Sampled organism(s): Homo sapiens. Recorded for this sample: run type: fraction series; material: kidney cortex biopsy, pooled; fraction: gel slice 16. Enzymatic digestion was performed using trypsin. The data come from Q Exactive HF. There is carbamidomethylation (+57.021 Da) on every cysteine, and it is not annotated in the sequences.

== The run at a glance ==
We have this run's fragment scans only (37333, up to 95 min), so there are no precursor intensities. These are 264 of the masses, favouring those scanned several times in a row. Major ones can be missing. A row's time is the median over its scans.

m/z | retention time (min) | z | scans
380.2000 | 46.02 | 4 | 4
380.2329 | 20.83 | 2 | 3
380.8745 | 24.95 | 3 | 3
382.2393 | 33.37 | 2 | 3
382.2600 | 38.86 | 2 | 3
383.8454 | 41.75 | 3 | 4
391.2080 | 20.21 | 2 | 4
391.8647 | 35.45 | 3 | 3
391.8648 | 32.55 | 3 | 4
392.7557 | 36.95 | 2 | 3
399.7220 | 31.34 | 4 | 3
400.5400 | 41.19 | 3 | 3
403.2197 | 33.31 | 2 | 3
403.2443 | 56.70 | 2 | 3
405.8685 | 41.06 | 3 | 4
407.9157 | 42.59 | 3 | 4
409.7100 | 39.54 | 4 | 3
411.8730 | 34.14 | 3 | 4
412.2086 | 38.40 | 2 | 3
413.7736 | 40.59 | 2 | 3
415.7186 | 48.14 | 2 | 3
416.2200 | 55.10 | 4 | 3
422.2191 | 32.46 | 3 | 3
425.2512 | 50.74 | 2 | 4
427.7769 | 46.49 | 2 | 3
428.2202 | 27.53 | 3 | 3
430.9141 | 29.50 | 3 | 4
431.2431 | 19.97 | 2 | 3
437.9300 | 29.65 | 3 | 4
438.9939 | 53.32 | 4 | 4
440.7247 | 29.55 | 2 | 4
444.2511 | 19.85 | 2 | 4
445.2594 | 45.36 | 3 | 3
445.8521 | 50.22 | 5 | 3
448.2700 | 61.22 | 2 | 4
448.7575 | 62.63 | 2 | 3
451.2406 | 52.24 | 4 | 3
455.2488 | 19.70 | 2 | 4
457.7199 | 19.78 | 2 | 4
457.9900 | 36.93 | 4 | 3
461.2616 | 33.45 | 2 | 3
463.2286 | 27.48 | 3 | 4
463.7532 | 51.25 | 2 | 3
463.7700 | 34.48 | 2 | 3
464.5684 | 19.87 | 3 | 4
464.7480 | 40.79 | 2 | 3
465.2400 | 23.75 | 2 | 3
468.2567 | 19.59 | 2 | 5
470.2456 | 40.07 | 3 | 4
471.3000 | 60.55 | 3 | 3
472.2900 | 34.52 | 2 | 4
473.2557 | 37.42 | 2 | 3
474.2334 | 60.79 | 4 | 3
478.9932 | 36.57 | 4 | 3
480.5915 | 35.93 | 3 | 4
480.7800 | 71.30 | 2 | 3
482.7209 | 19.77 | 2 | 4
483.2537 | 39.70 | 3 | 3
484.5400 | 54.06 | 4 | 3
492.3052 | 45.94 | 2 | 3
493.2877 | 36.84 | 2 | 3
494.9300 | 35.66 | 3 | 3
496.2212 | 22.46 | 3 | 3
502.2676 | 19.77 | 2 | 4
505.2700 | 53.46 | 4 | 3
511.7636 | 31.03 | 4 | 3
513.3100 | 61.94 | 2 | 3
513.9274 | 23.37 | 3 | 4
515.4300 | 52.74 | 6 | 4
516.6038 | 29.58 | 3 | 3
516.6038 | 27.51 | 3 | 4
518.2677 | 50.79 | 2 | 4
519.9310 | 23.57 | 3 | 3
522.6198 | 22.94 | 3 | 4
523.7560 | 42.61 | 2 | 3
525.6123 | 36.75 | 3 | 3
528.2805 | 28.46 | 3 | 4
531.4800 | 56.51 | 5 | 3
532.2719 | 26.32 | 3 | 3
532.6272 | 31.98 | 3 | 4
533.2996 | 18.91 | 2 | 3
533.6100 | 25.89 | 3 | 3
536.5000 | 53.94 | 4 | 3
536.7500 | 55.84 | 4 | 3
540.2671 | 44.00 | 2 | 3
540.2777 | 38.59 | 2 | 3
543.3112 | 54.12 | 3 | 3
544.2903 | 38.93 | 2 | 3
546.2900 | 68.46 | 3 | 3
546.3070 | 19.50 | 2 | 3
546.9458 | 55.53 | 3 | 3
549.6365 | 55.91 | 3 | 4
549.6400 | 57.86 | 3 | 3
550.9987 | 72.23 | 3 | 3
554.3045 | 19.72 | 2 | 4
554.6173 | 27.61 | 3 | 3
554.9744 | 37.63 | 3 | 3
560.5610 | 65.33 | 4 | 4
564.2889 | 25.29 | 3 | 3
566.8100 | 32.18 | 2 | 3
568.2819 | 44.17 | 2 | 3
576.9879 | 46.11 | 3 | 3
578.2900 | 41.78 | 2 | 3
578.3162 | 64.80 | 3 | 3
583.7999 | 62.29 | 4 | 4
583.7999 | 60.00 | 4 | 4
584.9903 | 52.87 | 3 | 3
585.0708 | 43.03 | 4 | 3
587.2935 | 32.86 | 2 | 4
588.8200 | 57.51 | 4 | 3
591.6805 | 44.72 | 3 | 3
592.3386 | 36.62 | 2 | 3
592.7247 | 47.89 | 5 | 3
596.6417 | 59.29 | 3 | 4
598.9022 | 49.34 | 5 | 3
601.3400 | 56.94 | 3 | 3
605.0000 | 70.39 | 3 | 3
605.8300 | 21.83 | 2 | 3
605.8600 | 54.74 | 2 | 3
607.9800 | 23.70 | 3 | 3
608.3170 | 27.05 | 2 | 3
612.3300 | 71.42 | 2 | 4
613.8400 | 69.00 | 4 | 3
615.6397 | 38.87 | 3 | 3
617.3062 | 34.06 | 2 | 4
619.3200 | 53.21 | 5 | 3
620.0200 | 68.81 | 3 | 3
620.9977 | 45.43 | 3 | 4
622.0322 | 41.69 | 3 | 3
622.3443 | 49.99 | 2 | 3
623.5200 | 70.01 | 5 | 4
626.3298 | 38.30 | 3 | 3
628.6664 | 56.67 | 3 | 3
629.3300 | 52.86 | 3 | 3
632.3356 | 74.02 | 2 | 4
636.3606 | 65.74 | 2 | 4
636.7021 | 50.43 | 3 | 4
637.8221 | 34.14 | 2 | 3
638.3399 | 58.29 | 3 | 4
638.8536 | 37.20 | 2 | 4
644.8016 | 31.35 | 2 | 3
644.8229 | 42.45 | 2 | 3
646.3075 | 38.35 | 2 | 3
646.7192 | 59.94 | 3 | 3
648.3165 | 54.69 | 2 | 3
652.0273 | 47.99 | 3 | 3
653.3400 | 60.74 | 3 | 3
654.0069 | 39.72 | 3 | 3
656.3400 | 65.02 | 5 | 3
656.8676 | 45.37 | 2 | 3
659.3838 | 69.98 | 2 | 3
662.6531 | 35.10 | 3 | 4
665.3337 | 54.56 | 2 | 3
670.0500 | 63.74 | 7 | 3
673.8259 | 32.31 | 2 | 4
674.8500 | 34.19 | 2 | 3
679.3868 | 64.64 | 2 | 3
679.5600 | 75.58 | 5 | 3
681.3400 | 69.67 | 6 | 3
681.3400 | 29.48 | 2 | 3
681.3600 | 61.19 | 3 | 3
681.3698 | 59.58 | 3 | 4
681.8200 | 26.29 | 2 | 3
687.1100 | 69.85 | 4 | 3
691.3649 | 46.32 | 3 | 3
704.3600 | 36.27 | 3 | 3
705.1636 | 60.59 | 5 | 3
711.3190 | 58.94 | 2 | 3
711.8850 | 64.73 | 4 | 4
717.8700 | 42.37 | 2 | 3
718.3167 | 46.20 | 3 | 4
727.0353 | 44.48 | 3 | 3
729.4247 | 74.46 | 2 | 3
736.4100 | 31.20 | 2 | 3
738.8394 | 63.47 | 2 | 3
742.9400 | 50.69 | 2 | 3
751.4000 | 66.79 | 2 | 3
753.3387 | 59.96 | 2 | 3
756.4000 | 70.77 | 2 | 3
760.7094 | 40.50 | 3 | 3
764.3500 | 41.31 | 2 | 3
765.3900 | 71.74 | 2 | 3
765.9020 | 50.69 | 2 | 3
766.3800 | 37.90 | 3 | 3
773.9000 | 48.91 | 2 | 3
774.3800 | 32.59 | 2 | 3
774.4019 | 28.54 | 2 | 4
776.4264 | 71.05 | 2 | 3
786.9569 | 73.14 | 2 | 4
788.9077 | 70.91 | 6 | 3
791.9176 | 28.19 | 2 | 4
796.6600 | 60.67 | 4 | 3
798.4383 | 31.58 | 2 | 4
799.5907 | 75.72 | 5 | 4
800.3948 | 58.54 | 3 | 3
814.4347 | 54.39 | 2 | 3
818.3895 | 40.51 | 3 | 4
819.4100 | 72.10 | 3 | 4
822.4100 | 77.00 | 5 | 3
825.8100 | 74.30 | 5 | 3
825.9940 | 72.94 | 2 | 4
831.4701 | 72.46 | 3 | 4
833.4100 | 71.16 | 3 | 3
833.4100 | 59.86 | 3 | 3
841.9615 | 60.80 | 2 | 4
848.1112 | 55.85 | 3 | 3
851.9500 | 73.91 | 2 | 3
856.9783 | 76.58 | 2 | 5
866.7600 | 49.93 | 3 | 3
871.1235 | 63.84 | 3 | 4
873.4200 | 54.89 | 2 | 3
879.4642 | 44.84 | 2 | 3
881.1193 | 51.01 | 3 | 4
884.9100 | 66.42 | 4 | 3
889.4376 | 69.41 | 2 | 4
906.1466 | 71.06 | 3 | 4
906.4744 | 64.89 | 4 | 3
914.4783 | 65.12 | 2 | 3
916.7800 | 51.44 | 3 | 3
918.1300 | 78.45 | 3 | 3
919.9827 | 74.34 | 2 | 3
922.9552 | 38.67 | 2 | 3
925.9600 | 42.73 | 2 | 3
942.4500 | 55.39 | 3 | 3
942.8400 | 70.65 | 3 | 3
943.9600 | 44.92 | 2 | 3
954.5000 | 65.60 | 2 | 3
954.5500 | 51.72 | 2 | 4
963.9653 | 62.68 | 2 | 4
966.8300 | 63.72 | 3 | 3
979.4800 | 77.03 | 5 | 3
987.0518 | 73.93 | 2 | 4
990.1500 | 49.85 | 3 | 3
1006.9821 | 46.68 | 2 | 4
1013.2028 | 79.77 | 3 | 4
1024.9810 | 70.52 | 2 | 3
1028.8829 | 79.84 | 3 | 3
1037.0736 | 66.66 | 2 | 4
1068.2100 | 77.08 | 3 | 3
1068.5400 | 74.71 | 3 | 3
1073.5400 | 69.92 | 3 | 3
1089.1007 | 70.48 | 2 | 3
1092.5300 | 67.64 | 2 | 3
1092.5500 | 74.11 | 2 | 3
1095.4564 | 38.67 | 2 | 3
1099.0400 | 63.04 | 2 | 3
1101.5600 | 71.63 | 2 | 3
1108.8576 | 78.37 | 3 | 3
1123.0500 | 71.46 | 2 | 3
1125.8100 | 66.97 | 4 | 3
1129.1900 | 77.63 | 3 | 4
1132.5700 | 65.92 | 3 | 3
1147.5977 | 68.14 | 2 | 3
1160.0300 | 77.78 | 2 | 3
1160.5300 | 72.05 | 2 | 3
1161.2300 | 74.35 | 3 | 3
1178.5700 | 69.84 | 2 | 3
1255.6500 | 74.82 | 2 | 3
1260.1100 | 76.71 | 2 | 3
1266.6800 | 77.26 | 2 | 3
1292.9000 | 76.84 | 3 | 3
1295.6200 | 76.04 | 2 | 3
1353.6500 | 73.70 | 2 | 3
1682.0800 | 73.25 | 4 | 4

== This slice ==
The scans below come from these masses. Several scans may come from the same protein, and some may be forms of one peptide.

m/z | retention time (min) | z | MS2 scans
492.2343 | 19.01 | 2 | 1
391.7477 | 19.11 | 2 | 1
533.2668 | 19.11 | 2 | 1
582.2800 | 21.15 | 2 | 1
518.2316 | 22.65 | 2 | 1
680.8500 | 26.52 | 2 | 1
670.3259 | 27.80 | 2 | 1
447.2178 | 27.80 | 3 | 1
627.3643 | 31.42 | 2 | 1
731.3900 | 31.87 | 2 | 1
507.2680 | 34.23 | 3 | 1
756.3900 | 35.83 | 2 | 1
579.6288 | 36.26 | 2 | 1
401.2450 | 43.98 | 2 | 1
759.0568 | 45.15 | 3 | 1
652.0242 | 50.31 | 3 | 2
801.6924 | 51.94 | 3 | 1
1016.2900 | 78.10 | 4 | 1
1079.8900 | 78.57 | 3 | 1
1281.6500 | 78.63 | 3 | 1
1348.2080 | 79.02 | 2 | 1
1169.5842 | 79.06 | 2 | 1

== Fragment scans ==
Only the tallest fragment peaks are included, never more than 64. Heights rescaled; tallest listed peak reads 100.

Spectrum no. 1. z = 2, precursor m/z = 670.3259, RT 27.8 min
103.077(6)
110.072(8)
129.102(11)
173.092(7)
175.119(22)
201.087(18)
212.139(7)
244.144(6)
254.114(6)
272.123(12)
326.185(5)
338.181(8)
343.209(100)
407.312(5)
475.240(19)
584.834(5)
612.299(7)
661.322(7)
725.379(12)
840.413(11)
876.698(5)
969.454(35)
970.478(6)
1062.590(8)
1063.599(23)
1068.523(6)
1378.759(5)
Best hit: EAAVEDLHHYR
How sure: 0.99
Protein: Phosphatidylserine decarboxylase proenzyme, mitochondrial (PISD, Q9UG56)
Explained peaks: 175.12 = y1, 338.18 = y2, 475.24 = y3, 612.30 = y4, 725.38 = y5, 840.41 = y6, 969.45 = y7, 1068.52 = y8, 201.09 = b2, 272.12 = b3, 254.11 = b3-H2O, 173.09 = a2, 661.32 = prec-H2O 2+, 110.07 = immonium H

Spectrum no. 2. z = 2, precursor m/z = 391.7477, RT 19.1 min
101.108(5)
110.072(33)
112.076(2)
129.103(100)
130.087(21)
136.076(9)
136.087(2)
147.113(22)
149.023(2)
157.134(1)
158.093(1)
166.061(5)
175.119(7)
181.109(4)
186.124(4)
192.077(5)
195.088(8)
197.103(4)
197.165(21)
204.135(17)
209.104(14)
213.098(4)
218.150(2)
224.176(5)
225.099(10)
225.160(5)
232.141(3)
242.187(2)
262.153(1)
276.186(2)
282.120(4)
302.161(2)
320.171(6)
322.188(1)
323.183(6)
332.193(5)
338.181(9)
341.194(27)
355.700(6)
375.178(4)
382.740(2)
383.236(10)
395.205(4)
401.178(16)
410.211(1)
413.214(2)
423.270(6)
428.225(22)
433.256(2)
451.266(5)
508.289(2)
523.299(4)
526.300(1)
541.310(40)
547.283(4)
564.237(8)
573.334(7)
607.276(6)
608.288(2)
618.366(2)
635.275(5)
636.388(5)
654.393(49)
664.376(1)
Best hit: KLLSHGK
How sure: 0.99
Protein: Large ribosomal subunit protein eL6 (RPL6, Q02878)
Explained peaks: 147.11 = y1, 204.14 = y2, 341.19 = y3, 428.23 = y4, 541.31 = y5, 654.39 = y6, 242.19 = b2, 636.39 = b6, 129.10 = y1-H2O, 130.09 = y1-NH3, 186.12 = y2-H2O, 323.18 = y3-H2O, 410.21 = y4-H2O, 523.30 = y5-H2O, 262.15 = y5-H2O 2+, 224.18 = b2-H2O, 225.16 = b2-NH3, 101.11 = a1, 382.74 = prec-H2O 2+, 383.24 = prec-NH3 2+, 195.09 = int HG, 197.10 = int SH-CO, 225.10 = int SH, 282.12 = int SHG, 320.17 = int LSH-H2O, 338.18 = int LSH, 395.21 = int LSHG, 451.27 = int LLSH, 110.07 = immonium H

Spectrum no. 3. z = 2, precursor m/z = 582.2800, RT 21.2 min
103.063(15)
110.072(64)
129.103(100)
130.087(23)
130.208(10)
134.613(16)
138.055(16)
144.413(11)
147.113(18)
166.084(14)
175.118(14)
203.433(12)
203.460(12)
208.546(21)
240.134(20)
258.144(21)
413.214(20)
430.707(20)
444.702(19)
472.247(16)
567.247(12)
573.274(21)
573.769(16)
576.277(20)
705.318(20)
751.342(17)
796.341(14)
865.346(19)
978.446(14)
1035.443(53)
Best hit: KGICEYHEK
How sure: 0.99
Protein: Protein SGT1 homolog (SUGT1, Q9Y2Z0)
Explained peaks: 147.11 = y1, 413.21 = y3, 576.28 = y4, 705.32 = y5, 865.35 = y6, 978.45 = y7, 1035.44 = y8, 751.34 = b6, 444.70 = b7 2+, 129.10 = y1-H2O, 130.09 = y1-NH3, 258.14 = y2-H2O, 573.27 = prec-H2O 2+, 573.77 = prec-NH3 2+, 110.07 = immonium H

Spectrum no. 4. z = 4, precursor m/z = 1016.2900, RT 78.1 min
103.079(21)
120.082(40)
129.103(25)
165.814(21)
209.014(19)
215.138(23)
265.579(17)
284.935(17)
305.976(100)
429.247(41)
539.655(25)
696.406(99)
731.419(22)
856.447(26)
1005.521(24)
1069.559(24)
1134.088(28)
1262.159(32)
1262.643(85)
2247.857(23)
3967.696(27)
Best hit: SVNKTDSQTLLTTFGSLEQ(deam)LIAASREDLALCPGLGPQK via the M+2 peak
How sure: 0.35
Alternative assignments: SVNKTDSQTLLTTFGSLEQLIAASREDLALCPGLGPQK via the M+3 peak (confidence 0.20)
The 1 Da shift has two readings: isotope or deamidation.
Protein: DNA excision repair protein ERCC-1 (ERCC1, P07992), if the peptide is right
Explained peaks for the leading candidate: 696.41 = y7, 856.45 = y8, 1069.56 = y20 2+, 1134.09 = y21 2+, 1262.64 = y24 2+, 429.25 = b4, 129.10 = y1-H2O, 215.14 = int TL, 120.08 = immonium F

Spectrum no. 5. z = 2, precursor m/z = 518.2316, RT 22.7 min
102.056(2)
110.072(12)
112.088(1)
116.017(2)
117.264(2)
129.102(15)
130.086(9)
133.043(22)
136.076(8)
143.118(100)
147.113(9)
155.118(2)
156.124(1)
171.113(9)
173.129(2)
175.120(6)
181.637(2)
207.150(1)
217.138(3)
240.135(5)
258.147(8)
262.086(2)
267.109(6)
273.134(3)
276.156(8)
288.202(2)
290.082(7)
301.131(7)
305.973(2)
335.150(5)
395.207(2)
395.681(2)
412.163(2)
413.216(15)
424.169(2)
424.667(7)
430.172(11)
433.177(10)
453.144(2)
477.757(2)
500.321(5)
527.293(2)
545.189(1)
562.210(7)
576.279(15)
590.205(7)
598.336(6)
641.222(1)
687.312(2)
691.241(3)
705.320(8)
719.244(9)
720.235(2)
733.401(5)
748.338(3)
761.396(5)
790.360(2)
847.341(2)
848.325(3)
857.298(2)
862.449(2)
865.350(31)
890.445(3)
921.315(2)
Against scan 3, this peptide measures about 128.10 Da lighter. The peaks in common include that scan's y1, y3, y4, y5 and y6.
Best hit: GICEYHEK
How sure: 0.99
Protein: Protein SGT1 homolog (SUGT1, Q9Y2Z0)
Explained peaks: 147.11 = y1, 276.16 = y2, 413.22 = y3, 576.28 = y4, 705.32 = y5, 865.35 = y6, 433.18 = y6 2+, 171.11 = b2, 129.10 = y1-H2O, 130.09 = y1-NH3, 258.15 = y2-H2O, 395.21 = y3-H2O, 687.31 = y5-H2O, 847.34 = y6-H2O, 848.33 = y6-NH3, 424.17 = y6-H2O 2+, 424.67 = y6-NH3 2+, 143.12 = a2, 262.09 = int CE-CO, 267.11 = int HE, 273.13 = int YH-CO, 290.08 = int CE, 301.13 = int YH, 412.16 = int EYH-H2O, 430.17 = int EYH, 453.14 = int CEY, 590.21 = int CEYH, 102.06 = immonium E, 110.07 = immonium H, 133.04 = immonium C(cam), 136.08 = immonium Y

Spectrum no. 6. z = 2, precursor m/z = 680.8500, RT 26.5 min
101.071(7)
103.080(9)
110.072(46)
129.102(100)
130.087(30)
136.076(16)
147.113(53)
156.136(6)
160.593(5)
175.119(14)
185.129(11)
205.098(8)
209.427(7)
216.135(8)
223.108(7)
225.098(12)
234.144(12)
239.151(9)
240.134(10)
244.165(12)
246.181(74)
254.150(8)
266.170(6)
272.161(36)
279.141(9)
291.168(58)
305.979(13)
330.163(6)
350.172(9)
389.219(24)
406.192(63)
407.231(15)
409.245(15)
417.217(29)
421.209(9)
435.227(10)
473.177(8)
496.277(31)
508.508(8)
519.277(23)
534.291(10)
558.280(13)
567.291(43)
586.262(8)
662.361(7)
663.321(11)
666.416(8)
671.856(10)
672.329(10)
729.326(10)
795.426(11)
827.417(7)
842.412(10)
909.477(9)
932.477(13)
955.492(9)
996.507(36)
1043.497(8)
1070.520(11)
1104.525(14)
Best hit: KQGDHYILN(deam)GSK
How sure: 0.99
Protein: Isobutyryl-CoA dehydrogenase, mitochondrial (ACAD8, Q9UKU7)
Explained peaks: 147.11 = y1, 234.14 = y2, 291.17 = y3, 406.19 = y4, 519.28 = y5, 795.43 = y7, 932.48 = y8, 1104.53 = y10, 729.33 = b6, 842.41 = b7, 955.49 = b8, 1070.52 = b9, 129.10 = y1-H2O, 130.09 = y1-NH3, 216.14 = y2-H2O, 239.15 = b2-H2O, 240.13 = b2-NH3, 672.33 = prec-NH3 2+, 473.18 = int GDHY, 101.07 = immonium Q, 110.07 = immonium H, 136.08 = immonium Y

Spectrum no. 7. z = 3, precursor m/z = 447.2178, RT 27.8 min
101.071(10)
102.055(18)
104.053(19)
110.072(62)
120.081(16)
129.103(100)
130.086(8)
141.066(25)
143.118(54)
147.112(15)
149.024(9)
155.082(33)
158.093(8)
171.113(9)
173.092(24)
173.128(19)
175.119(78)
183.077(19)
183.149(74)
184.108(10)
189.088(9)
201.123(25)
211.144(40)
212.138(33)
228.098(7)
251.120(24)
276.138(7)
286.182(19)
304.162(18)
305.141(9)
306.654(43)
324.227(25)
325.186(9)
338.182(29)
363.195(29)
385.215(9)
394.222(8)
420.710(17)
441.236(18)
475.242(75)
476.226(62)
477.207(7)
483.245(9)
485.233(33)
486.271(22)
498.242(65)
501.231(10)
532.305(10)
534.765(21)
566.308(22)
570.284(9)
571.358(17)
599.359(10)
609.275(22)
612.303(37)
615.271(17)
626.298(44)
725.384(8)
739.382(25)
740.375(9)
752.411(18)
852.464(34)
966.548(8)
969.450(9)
The same neutral mass as scan 1, in a different charge state and at about the same time. The peaks in common include scan 1's y1, y2, y3, y4, y5 and y7.
Best hit: EAAVEDLHHYR
How sure: 0.99
Protein: Phosphatidylserine decarboxylase proenzyme, mitochondrial (PISD, Q9UG56)
Explained peaks: 175.12 = y1, 338.18 = y2, 475.24 = y3, 612.30 = y4, 306.65 = y4 2+, 725.38 = y5, 363.20 = y5 2+, 420.71 = y6 2+, 969.45 = y7, 485.23 = y7 2+, 534.77 = y8 2+, 570.28 = y9 2+, 158.09 = y1-NH3, 476.23 = y7-H2O 2+, 183.08 = b2-H2O, 102.06 = a1, 173.09 = a2, 110.07 = immonium H

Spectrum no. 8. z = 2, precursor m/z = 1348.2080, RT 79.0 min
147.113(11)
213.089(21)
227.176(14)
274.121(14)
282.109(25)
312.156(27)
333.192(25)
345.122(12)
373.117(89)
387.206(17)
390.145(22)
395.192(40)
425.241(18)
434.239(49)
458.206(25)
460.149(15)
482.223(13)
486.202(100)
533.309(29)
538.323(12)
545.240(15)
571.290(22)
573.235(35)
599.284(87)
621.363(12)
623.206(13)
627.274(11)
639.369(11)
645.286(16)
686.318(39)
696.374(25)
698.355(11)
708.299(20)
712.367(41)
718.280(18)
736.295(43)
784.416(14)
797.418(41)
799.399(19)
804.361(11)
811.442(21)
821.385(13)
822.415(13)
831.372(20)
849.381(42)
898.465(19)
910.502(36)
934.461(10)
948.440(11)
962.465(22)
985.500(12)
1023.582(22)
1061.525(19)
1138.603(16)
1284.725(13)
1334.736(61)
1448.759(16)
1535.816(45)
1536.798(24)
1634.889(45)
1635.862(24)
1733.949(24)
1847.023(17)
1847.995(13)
Best hit: YSPDCIIIVVSNPVDILTYVTWK
How sure: 0.99
Protein: L-lactate dehydrogenase B chain (LDHB, P07195)
Explained peaks: 147.11 = y1, 333.19 = y2, 434.24 = y3, 533.31 = y4, 696.37 = y5, 797.42 = y6, 910.50 = y7, 1023.58 = y8, 1138.60 = y9, 1334.74 = y11, 1448.76 = y12, 1535.82 = y13, 1634.89 = y14, 1733.95 = y15, 1847.02 = y16, 623.21 = b5, 736.30 = b6, 849.38 = b7, 962.47 = b8, 1061.53 = b9, 718.28 = b6-H2O, 831.37 = b7-H2O, 708.30 = a6, 821.39 = a7, 312.16 = int PVD, 373.12 = int PDC, 387.21 = int CII, 425.24 = int PVDI, 460.15 = int SPDC, 486.20 = int PDCI, 538.32 = int PVDIL, 599.28 = int PDCII, 639.37 = int PVDILT, 712.37 = int PDCIII

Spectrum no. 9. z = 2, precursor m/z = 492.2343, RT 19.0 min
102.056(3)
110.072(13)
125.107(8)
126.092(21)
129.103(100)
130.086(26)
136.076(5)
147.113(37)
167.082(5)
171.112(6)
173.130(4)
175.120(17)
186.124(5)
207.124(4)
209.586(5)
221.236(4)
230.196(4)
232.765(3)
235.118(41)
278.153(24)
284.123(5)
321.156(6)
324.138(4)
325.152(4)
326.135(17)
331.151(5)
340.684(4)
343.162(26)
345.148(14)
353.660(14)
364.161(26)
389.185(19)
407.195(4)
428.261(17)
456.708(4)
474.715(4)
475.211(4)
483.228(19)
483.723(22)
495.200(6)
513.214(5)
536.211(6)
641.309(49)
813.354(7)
Best hit: (ac)-KGDPHEMK
How sure: 0.90
Protein: NADH dehydrogenase [ubiquinone] 1 alpha subcomplex subunit 10, mitochondrial (NDUFA10, O95299)
Explained peaks: 147.11 = y1, 278.15 = y2, 407.20 = y3, 641.31 = y5, 321.16 = y5 2+, 813.35 = y7, 171.11 = b1, 343.16 = b3, 353.66 = b6 2+, 129.10 = y1-H2O, 130.09 = y1-NH3, 389.19 = y3-H2O, 325.15 = b3-H2O, 326.14 = b3-NH3, 345.15 = b6-NH3 2+, 483.23 = prec-H2O 2+, 483.72 = prec-NH3 2+, 207.12 = int PH-CO, 235.12 = int PH, 364.16 = int PHE, 495.20 = int PHEM, 102.06 = immonium E, 110.07 = immonium H

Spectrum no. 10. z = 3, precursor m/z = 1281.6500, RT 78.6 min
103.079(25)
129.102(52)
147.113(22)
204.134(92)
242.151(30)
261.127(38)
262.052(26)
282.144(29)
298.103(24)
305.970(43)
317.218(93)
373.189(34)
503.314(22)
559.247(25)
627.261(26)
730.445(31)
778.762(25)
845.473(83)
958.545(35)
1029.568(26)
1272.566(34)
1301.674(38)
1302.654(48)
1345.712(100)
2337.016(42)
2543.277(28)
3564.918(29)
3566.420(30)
Best hit: unidentified

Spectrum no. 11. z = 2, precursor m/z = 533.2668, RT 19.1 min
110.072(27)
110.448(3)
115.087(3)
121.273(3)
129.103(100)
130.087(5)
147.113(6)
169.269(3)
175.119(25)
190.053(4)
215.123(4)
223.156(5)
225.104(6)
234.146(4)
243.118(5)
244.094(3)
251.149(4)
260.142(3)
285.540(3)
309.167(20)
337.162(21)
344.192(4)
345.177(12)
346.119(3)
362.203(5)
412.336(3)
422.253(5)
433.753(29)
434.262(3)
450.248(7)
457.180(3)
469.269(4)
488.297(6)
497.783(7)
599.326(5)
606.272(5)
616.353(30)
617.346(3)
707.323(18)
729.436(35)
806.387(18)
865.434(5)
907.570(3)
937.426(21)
Best hit: KMVTEDQSK
How sure: 0.99
Protein: Large ribosomal subunit protein mL39 (MRPL39, Q9NYK5)
Explained peaks: 147.11 = y1, 234.15 = y2, 362.20 = y3, 606.27 = y5, 707.32 = y6, 806.39 = y7, 937.43 = y8, 260.14 = b2, 129.10 = y1-H2O, 130.09 = y1-NH3, 344.19 = y3-H2O, 345.18 = y3-NH3, 243.12 = b2-NH3
Likely also present: AGAHLQGGAKR, charge 2, m/z 533.30; its peaks: 175.12 = y1, 337.16 = b4, 450.25 = b5, 488.30 = y5, 616.35 = y6, 729.44 = y7

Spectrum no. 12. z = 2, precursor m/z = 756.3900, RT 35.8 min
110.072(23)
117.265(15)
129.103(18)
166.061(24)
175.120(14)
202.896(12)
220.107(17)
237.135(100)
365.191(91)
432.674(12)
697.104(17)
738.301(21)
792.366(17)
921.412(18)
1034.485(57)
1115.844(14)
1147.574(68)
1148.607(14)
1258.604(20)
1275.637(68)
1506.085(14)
Best hit: VHQILEGSNEVMR
How sure: 0.90
Protein: Isobutyryl-CoA dehydrogenase, mitochondrial (ACAD8, Q9UKU7)
Explained peaks: 175.12 = y1, 792.37 = y7, 921.41 = y8, 1034.49 = y9, 1147.57 = y10, 1275.64 = y11, 237.14 = b2, 365.19 = b3, 1258.60 = y11-NH3, 110.07 = immonium H

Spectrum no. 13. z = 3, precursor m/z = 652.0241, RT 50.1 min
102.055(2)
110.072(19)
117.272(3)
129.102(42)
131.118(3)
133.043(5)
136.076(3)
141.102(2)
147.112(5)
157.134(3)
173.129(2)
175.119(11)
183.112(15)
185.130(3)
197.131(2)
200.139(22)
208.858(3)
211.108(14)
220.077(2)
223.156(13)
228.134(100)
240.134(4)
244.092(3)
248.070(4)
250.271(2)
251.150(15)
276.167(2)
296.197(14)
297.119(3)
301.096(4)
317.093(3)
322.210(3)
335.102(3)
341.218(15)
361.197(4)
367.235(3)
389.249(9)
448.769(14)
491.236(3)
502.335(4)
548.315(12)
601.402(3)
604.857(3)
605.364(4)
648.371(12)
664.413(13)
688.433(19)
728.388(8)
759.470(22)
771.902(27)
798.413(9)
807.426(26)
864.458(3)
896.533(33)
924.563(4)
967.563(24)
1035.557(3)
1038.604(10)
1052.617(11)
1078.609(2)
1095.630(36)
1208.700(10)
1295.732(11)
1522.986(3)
Best hit: INIASCSLGAAHASVILTR
How sure: 0.99
Protein: Isobutyryl-CoA dehydrogenase, mitochondrial (ACAD8, Q9UKU7)
Explained peaks: 175.12 = y1, 276.17 = y2, 389.25 = y3, 502.34 = y4, 601.40 = y5, 688.43 = y6, 759.47 = y7, 896.53 = y8, 448.77 = y8 2+, 967.56 = y9, 1038.60 = y10, 1095.63 = y11, 548.32 = y11 2+, 1208.70 = y12, 604.86 = y12 2+, 1295.73 = y13, 648.37 = y13 2+, 728.39 = y14 2+, 771.90 = y15 2+, 807.43 = y16 2+, 228.13 = b2, 341.22 = b3, 1078.61 = y11-NH3, 798.41 = y16-H2O 2+, 211.11 = b2-NH3, 200.14 = a2, 157.13 = int IA-CO, 185.13 = int IA, 248.07 = int SC, 317.09 = int SCS-H2O, 335.10 = int SCS, 110.07 = immonium H, 133.04 = immonium C(cam), 605.36 = y12 2+ isotope

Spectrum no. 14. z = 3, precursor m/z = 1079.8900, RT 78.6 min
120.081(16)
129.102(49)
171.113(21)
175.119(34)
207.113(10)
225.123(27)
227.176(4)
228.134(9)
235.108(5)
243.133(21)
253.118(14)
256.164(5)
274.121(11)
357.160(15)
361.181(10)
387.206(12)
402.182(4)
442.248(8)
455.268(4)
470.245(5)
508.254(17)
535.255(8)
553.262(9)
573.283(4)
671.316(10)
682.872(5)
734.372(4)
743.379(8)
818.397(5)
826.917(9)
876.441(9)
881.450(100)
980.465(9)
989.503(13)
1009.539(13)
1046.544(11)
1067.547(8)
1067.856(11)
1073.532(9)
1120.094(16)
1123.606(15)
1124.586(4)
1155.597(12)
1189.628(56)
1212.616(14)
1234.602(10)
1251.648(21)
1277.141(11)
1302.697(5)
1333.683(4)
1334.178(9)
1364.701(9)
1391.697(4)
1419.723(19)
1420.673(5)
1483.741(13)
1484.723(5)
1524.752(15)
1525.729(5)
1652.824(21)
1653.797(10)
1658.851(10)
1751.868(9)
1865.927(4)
Best hit: DTDEADLVLAKEANVKCPQIVIAFYEER via the M+1 peak
How sure: 0.60
Alternative assignments: LNEAAAGLNQAATELVQASRGTPQDLARASGR via the M+1 peak (confidence 0.15)
The fragments do not clearly separate these candidates.
Protein: Chromobox protein homolog 5 (CBX5, P45973), if the peptide is right
Explained peaks for the leading candidate: 175.12 = y1, 1364.70 = y11, 682.87 = y11 2+, 1524.75 = y12, 1652.82 = y13, 826.92 = y13 2+, 1865.93 = y15, 1189.63 = y20 2+, 1155.60 = b21 2+, 1124.59 = y19-NH3 2+, 1073.53 = prec-H2O 3+, 120.08 = immonium F

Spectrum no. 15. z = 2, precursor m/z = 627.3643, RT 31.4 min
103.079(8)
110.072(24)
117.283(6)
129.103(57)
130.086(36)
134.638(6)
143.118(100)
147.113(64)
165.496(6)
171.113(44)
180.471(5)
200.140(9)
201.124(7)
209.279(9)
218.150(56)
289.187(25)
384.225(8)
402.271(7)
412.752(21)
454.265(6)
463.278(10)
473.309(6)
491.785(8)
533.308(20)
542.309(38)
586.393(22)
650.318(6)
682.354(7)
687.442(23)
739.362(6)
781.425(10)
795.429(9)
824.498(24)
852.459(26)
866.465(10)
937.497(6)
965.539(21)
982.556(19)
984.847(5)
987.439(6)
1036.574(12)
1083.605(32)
Best hit: AVTGTHTLALAAK
How sure: 0.99
Protein: Translation initiation factor eIF2B subunit beta (EIF2B2, P49770)
Explained peaks: 147.11 = y1, 218.15 = y2, 289.19 = y3, 402.27 = y4, 473.31 = y5, 586.39 = y6, 687.44 = y7, 824.50 = y8, 412.75 = y8 2+, 463.28 = y9 2+, 982.56 = y10, 491.79 = y10 2+, 1083.61 = y11, 542.31 = y11 2+, 171.11 = b2, 781.43 = b8, 852.46 = b9, 965.54 = b10, 1036.57 = b11, 129.10 = y1-H2O, 130.09 = y1-NH3, 200.14 = y2-H2O, 201.12 = y2-NH3, 454.27 = y9-H2O 2+, 533.31 = y11-H2O 2+, 650.32 = b7-H2O, 143.12 = a2, 110.07 = immonium H

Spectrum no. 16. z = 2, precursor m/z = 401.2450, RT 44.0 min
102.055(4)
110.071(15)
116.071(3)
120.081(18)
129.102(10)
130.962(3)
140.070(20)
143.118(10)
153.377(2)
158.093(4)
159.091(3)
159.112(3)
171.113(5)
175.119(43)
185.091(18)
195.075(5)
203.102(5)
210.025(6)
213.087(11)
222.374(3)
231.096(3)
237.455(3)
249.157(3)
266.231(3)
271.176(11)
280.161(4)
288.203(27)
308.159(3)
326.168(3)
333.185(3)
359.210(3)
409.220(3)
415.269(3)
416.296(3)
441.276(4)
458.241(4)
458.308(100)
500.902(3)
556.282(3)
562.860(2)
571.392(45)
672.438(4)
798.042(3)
Best hit: ETLGLLR
How sure: 0.99
Protein: Translation initiation factor eIF2B subunit beta (EIF2B2, P49770)
Explained peaks: 175.12 = y1, 288.20 = y2, 458.31 = y4, 571.39 = y5, 672.44 = y6, 231.10 = b2, 158.09 = y1-NH3, 271.18 = y2-NH3, 213.09 = b2-H2O, 326.17 = b3-H2O, 102.06 = a1, 203.10 = a2, 143.12 = int LG-CO, 171.11 = int LG

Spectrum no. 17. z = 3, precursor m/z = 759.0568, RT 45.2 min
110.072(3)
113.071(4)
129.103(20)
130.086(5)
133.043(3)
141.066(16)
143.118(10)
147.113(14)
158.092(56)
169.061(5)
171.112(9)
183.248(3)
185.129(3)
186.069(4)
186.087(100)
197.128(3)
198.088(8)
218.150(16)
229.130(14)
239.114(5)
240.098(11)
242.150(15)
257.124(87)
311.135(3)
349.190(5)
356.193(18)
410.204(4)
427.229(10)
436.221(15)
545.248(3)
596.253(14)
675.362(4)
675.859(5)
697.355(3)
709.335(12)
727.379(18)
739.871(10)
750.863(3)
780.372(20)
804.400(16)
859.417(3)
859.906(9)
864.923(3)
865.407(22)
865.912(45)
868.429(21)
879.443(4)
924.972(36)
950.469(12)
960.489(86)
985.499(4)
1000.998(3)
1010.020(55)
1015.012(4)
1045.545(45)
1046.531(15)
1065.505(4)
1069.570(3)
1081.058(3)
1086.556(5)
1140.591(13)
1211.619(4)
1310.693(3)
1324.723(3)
Best hit: NAAVALQEERKDAVALCSMAK
How sure: 0.99
Protein: Isobutyryl-CoA dehydrogenase, mitochondrial (ACAD8, Q9UKU7)
Explained peaks: 147.11 = y1, 218.15 = y2, 349.19 = y3, 436.22 = y4, 596.25 = y5, 709.34 = y6, 780.37 = y7, 879.44 = y8, 950.47 = y9, 1065.51 = y10, 675.36 = y12 2+, 739.87 = y13 2+, 804.40 = y14 2+, 868.43 = y15 2+, 924.97 = y16 2+, 960.49 = y17 2+, 1010.02 = y18 2+, 1045.55 = y19 2+, 1081.06 = y20 2+, 186.09 = b2, 257.12 = b3, 356.19 = b4, 427.23 = b5, 129.10 = y1-H2O, 130.09 = y1-NH3, 859.42 = y15-H2O 2+, 859.91 = y15-NH3 2+, 169.06 = b2-NH3, 239.11 = b3-H2O, 240.10 = b3-NH3, 410.20 = b5-NH3, 158.09 = a2, 229.13 = a3, 143.12 = int AV-CO, 171.11 = int AV, 185.13 = int AL, 242.15 = int LQ, 133.04 = immonium C(cam), 675.86 = y12 2+ isotope

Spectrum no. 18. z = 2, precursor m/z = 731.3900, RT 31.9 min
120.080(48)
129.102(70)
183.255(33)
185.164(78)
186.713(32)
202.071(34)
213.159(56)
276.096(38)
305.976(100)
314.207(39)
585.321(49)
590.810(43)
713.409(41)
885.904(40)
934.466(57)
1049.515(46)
Best hit: VITVDGNICTGKGK
How sure: 0.90
Protein: NADH dehydrogenase [ubiquinone] 1 alpha subcomplex subunit 10, mitochondrial (NDUFA10, O95299)
Explained peaks: 934.47 = y9, 1049.52 = y10, 213.16 = b2, 314.21 = b3, 585.32 = b6, 129.10 = y1-H2O, 185.16 = a2

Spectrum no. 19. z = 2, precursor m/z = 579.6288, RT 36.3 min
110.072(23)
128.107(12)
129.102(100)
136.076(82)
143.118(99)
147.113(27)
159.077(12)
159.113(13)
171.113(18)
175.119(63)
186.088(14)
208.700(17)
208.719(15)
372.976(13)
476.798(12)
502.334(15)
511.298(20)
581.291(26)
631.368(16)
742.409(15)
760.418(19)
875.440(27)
Best hit: unknown

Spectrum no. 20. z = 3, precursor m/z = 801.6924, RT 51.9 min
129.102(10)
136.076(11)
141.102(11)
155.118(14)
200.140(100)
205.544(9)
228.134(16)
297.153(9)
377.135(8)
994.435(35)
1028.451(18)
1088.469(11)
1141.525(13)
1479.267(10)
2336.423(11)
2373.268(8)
Best hit: NISTPYSCAMHLSEWYCRK
How sure: 0.60
Protein: Large ribosomal subunit protein mL39 (MRPL39, Q9NYK5), if the peptide is right
Explained peaks: 1028.45 = y7, 1141.53 = y8, 1088.47 = y17 2+, 228.13 = b2, 994.44 = b9, 129.10 = y1-H2O, 297.15 = b3-H2O, 200.14 = a2, 136.08 = immonium Y

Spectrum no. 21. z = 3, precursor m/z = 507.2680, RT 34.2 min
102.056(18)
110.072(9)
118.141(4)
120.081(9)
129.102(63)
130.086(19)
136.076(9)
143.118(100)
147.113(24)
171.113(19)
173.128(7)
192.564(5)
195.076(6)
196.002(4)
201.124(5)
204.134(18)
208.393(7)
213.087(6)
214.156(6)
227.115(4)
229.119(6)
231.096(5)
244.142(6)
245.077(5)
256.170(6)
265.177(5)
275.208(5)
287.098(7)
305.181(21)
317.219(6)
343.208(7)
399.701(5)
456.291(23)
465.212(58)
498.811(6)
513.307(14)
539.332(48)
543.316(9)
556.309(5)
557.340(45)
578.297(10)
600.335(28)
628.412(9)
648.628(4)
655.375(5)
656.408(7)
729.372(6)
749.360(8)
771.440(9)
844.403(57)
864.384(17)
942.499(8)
Best hit: SRVITVDGNICTGK
How sure: 0.99
Protein: NADH dehydrogenase [ubiquinone] 1 alpha subcomplex subunit 10, mitochondrial (NDUFA10, O95299)
Explained peaks: 147.11 = y1, 204.13 = y2, 305.18 = y3, 465.21 = y4, 578.30 = y5, 749.36 = y7, 864.38 = y8, 244.14 = b2, 343.21 = b3, 456.29 = b4, 557.34 = b5, 656.41 = b6, 771.44 = b7, 942.50 = b9, 129.10 = y1-H2O, 130.09 = y1-NH3, 227.12 = b2-NH3, 539.33 = b5-H2O, 628.41 = a6, 173.13 = int TV-CO, 201.12 = int TV, 287.10 = int DGN

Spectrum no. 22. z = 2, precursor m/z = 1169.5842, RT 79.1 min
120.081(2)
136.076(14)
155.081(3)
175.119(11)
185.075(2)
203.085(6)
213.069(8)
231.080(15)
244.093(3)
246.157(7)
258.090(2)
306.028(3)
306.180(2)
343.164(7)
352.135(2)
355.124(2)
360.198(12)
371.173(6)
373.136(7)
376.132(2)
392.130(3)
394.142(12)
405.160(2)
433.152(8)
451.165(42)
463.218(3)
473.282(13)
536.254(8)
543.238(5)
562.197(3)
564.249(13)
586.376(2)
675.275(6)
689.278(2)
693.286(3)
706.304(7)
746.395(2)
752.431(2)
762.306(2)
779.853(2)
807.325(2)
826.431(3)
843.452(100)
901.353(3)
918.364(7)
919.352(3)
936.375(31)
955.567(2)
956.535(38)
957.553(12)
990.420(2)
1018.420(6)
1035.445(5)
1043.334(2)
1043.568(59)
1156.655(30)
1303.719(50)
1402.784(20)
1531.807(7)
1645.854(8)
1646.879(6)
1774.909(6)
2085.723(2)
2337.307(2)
Best hit: (+26)-GM(ox)YGIENEVFLSLPCILNAR
How sure: 0.85
Protein: L-lactate dehydrogenase B chain (LDHB, P07195)
Explained peaks: 175.12 = y1, 246.16 = y2, 360.20 = y3, 473.28 = y4, 586.38 = y5, 746.40 = y6, 843.45 = y7, 956.54 = y8, 1043.57 = y9, 1156.66 = y10, 1303.72 = y11, 1402.78 = y12, 1531.81 = y13, 1645.85 = y14, 1774.91 = y15, 231.08 = b2, 394.14 = b3, 451.17 = b4, 564.25 = b5, 693.29 = b6, 807.33 = b7, 936.38 = b8, 1035.45 = b9, 826.43 = y7-NH3, 213.07 = b2-H2O, 376.13 = b3-H2O, 433.15 = b4-H2O, 675.28 = b6-H2O, 918.36 = b8-H2O, 919.35 = b8-NH3, 1018.42 = b9-NH3, 203.09 = a2, 536.25 = a5, 244.09 = int EN, 258.09 = int PC, 343.16 = int NEV, 355.12 = int ENE-H2O, 371.17 = int LPC, 373.14 = int ENE, 463.22 = int YGIE, 120.08 = immonium F, 136.08 = immonium Y

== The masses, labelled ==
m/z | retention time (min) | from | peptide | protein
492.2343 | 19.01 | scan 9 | (ac)-KGDPHEMK | NDUFA10
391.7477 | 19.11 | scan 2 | KLLSHGK | RPL6
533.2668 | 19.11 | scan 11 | KMVTEDQSK | MRPL39
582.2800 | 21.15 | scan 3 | KGICEYHEK | SUGT1
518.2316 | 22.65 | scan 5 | GICEYHEK | SUGT1
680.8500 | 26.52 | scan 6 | KQGDHYILN(deam)GSK | ACAD8
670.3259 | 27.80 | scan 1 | EAAVEDLHHYR | PISD
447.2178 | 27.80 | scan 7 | EAAVEDLHHYR | PISD
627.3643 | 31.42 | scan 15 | AVTGTHTLALAAK | EIF2B2
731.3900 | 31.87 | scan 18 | VITVDGNICTGKGK | NDUFA10
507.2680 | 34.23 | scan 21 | SRVITVDGNICTGK | NDUFA10
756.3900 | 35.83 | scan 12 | VHQILEGSNEVMR | ACAD8
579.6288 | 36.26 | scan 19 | unlabelled | -
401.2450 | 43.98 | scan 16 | ETLGLLR | EIF2B2
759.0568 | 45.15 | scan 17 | NAAVALQEERKDAVALCSMAK | ACAD8
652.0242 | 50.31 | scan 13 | INIASCSLGAAHASVILTR | ACAD8
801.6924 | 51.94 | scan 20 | NISTPYSCAMHLSEWYCRK (uncertain) | MRPL39, if the peptide is right
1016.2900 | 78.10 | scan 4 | SVNKTDSQTLLTTFGSLEQ(deam)LIAASREDLALCPGLGPQK via the M+2 peak (only a guess) | ERCC1, if the peptide is right
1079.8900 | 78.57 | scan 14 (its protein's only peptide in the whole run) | DTDEADLVLAKEANVKCPQIVIAFYEER via the M+1 peak (uncertain) | CBX5, if the peptide is right (rests on one peptide)
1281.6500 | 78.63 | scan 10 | unlabelled | -
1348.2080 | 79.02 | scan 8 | YSPDCIIIVVSNPVDILTYVTWK | LDHB
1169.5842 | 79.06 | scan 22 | (+26)-GM(ox)YGIENEVFLSLPCILNAR | LDHB

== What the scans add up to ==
- Scans 3 and 5: 2 peptides of Protein SGT1 homolog (SUGT1, Q9Y2Z0). These scans cover residues 85-93 of its 365 residues.
- Scans 6, 12, 13 and 17: 4 peptides of Isobutyryl-CoA dehydrogenase, mitochondrial (ACAD8, Q9UKU7). These scans cover residues 178-189, 278-296, 335-355 and 393-405 of its 415 residues.
- Scans 8 and 22: 2 peptides of L-lactate dehydrogenase B chain (LDHB, P07195). These scans cover residues 128-150 and 280-299 of its 334 residues.
- Scans 9, 18 and 21: 3 peptides of NADH dehydrogenase [ubiquinone] 1 alpha subcomplex subunit 10, mitochondrial (NDUFA10, O95299). These scans cover residues 57-72 and 221-228 of its 355 residues.
- Scans 15 and 16: 2 peptides of Translation initiation factor eIF2B subunit beta (EIF2B2, P49770). These scans cover residues 37-43 and 247-259 of its 351 residues.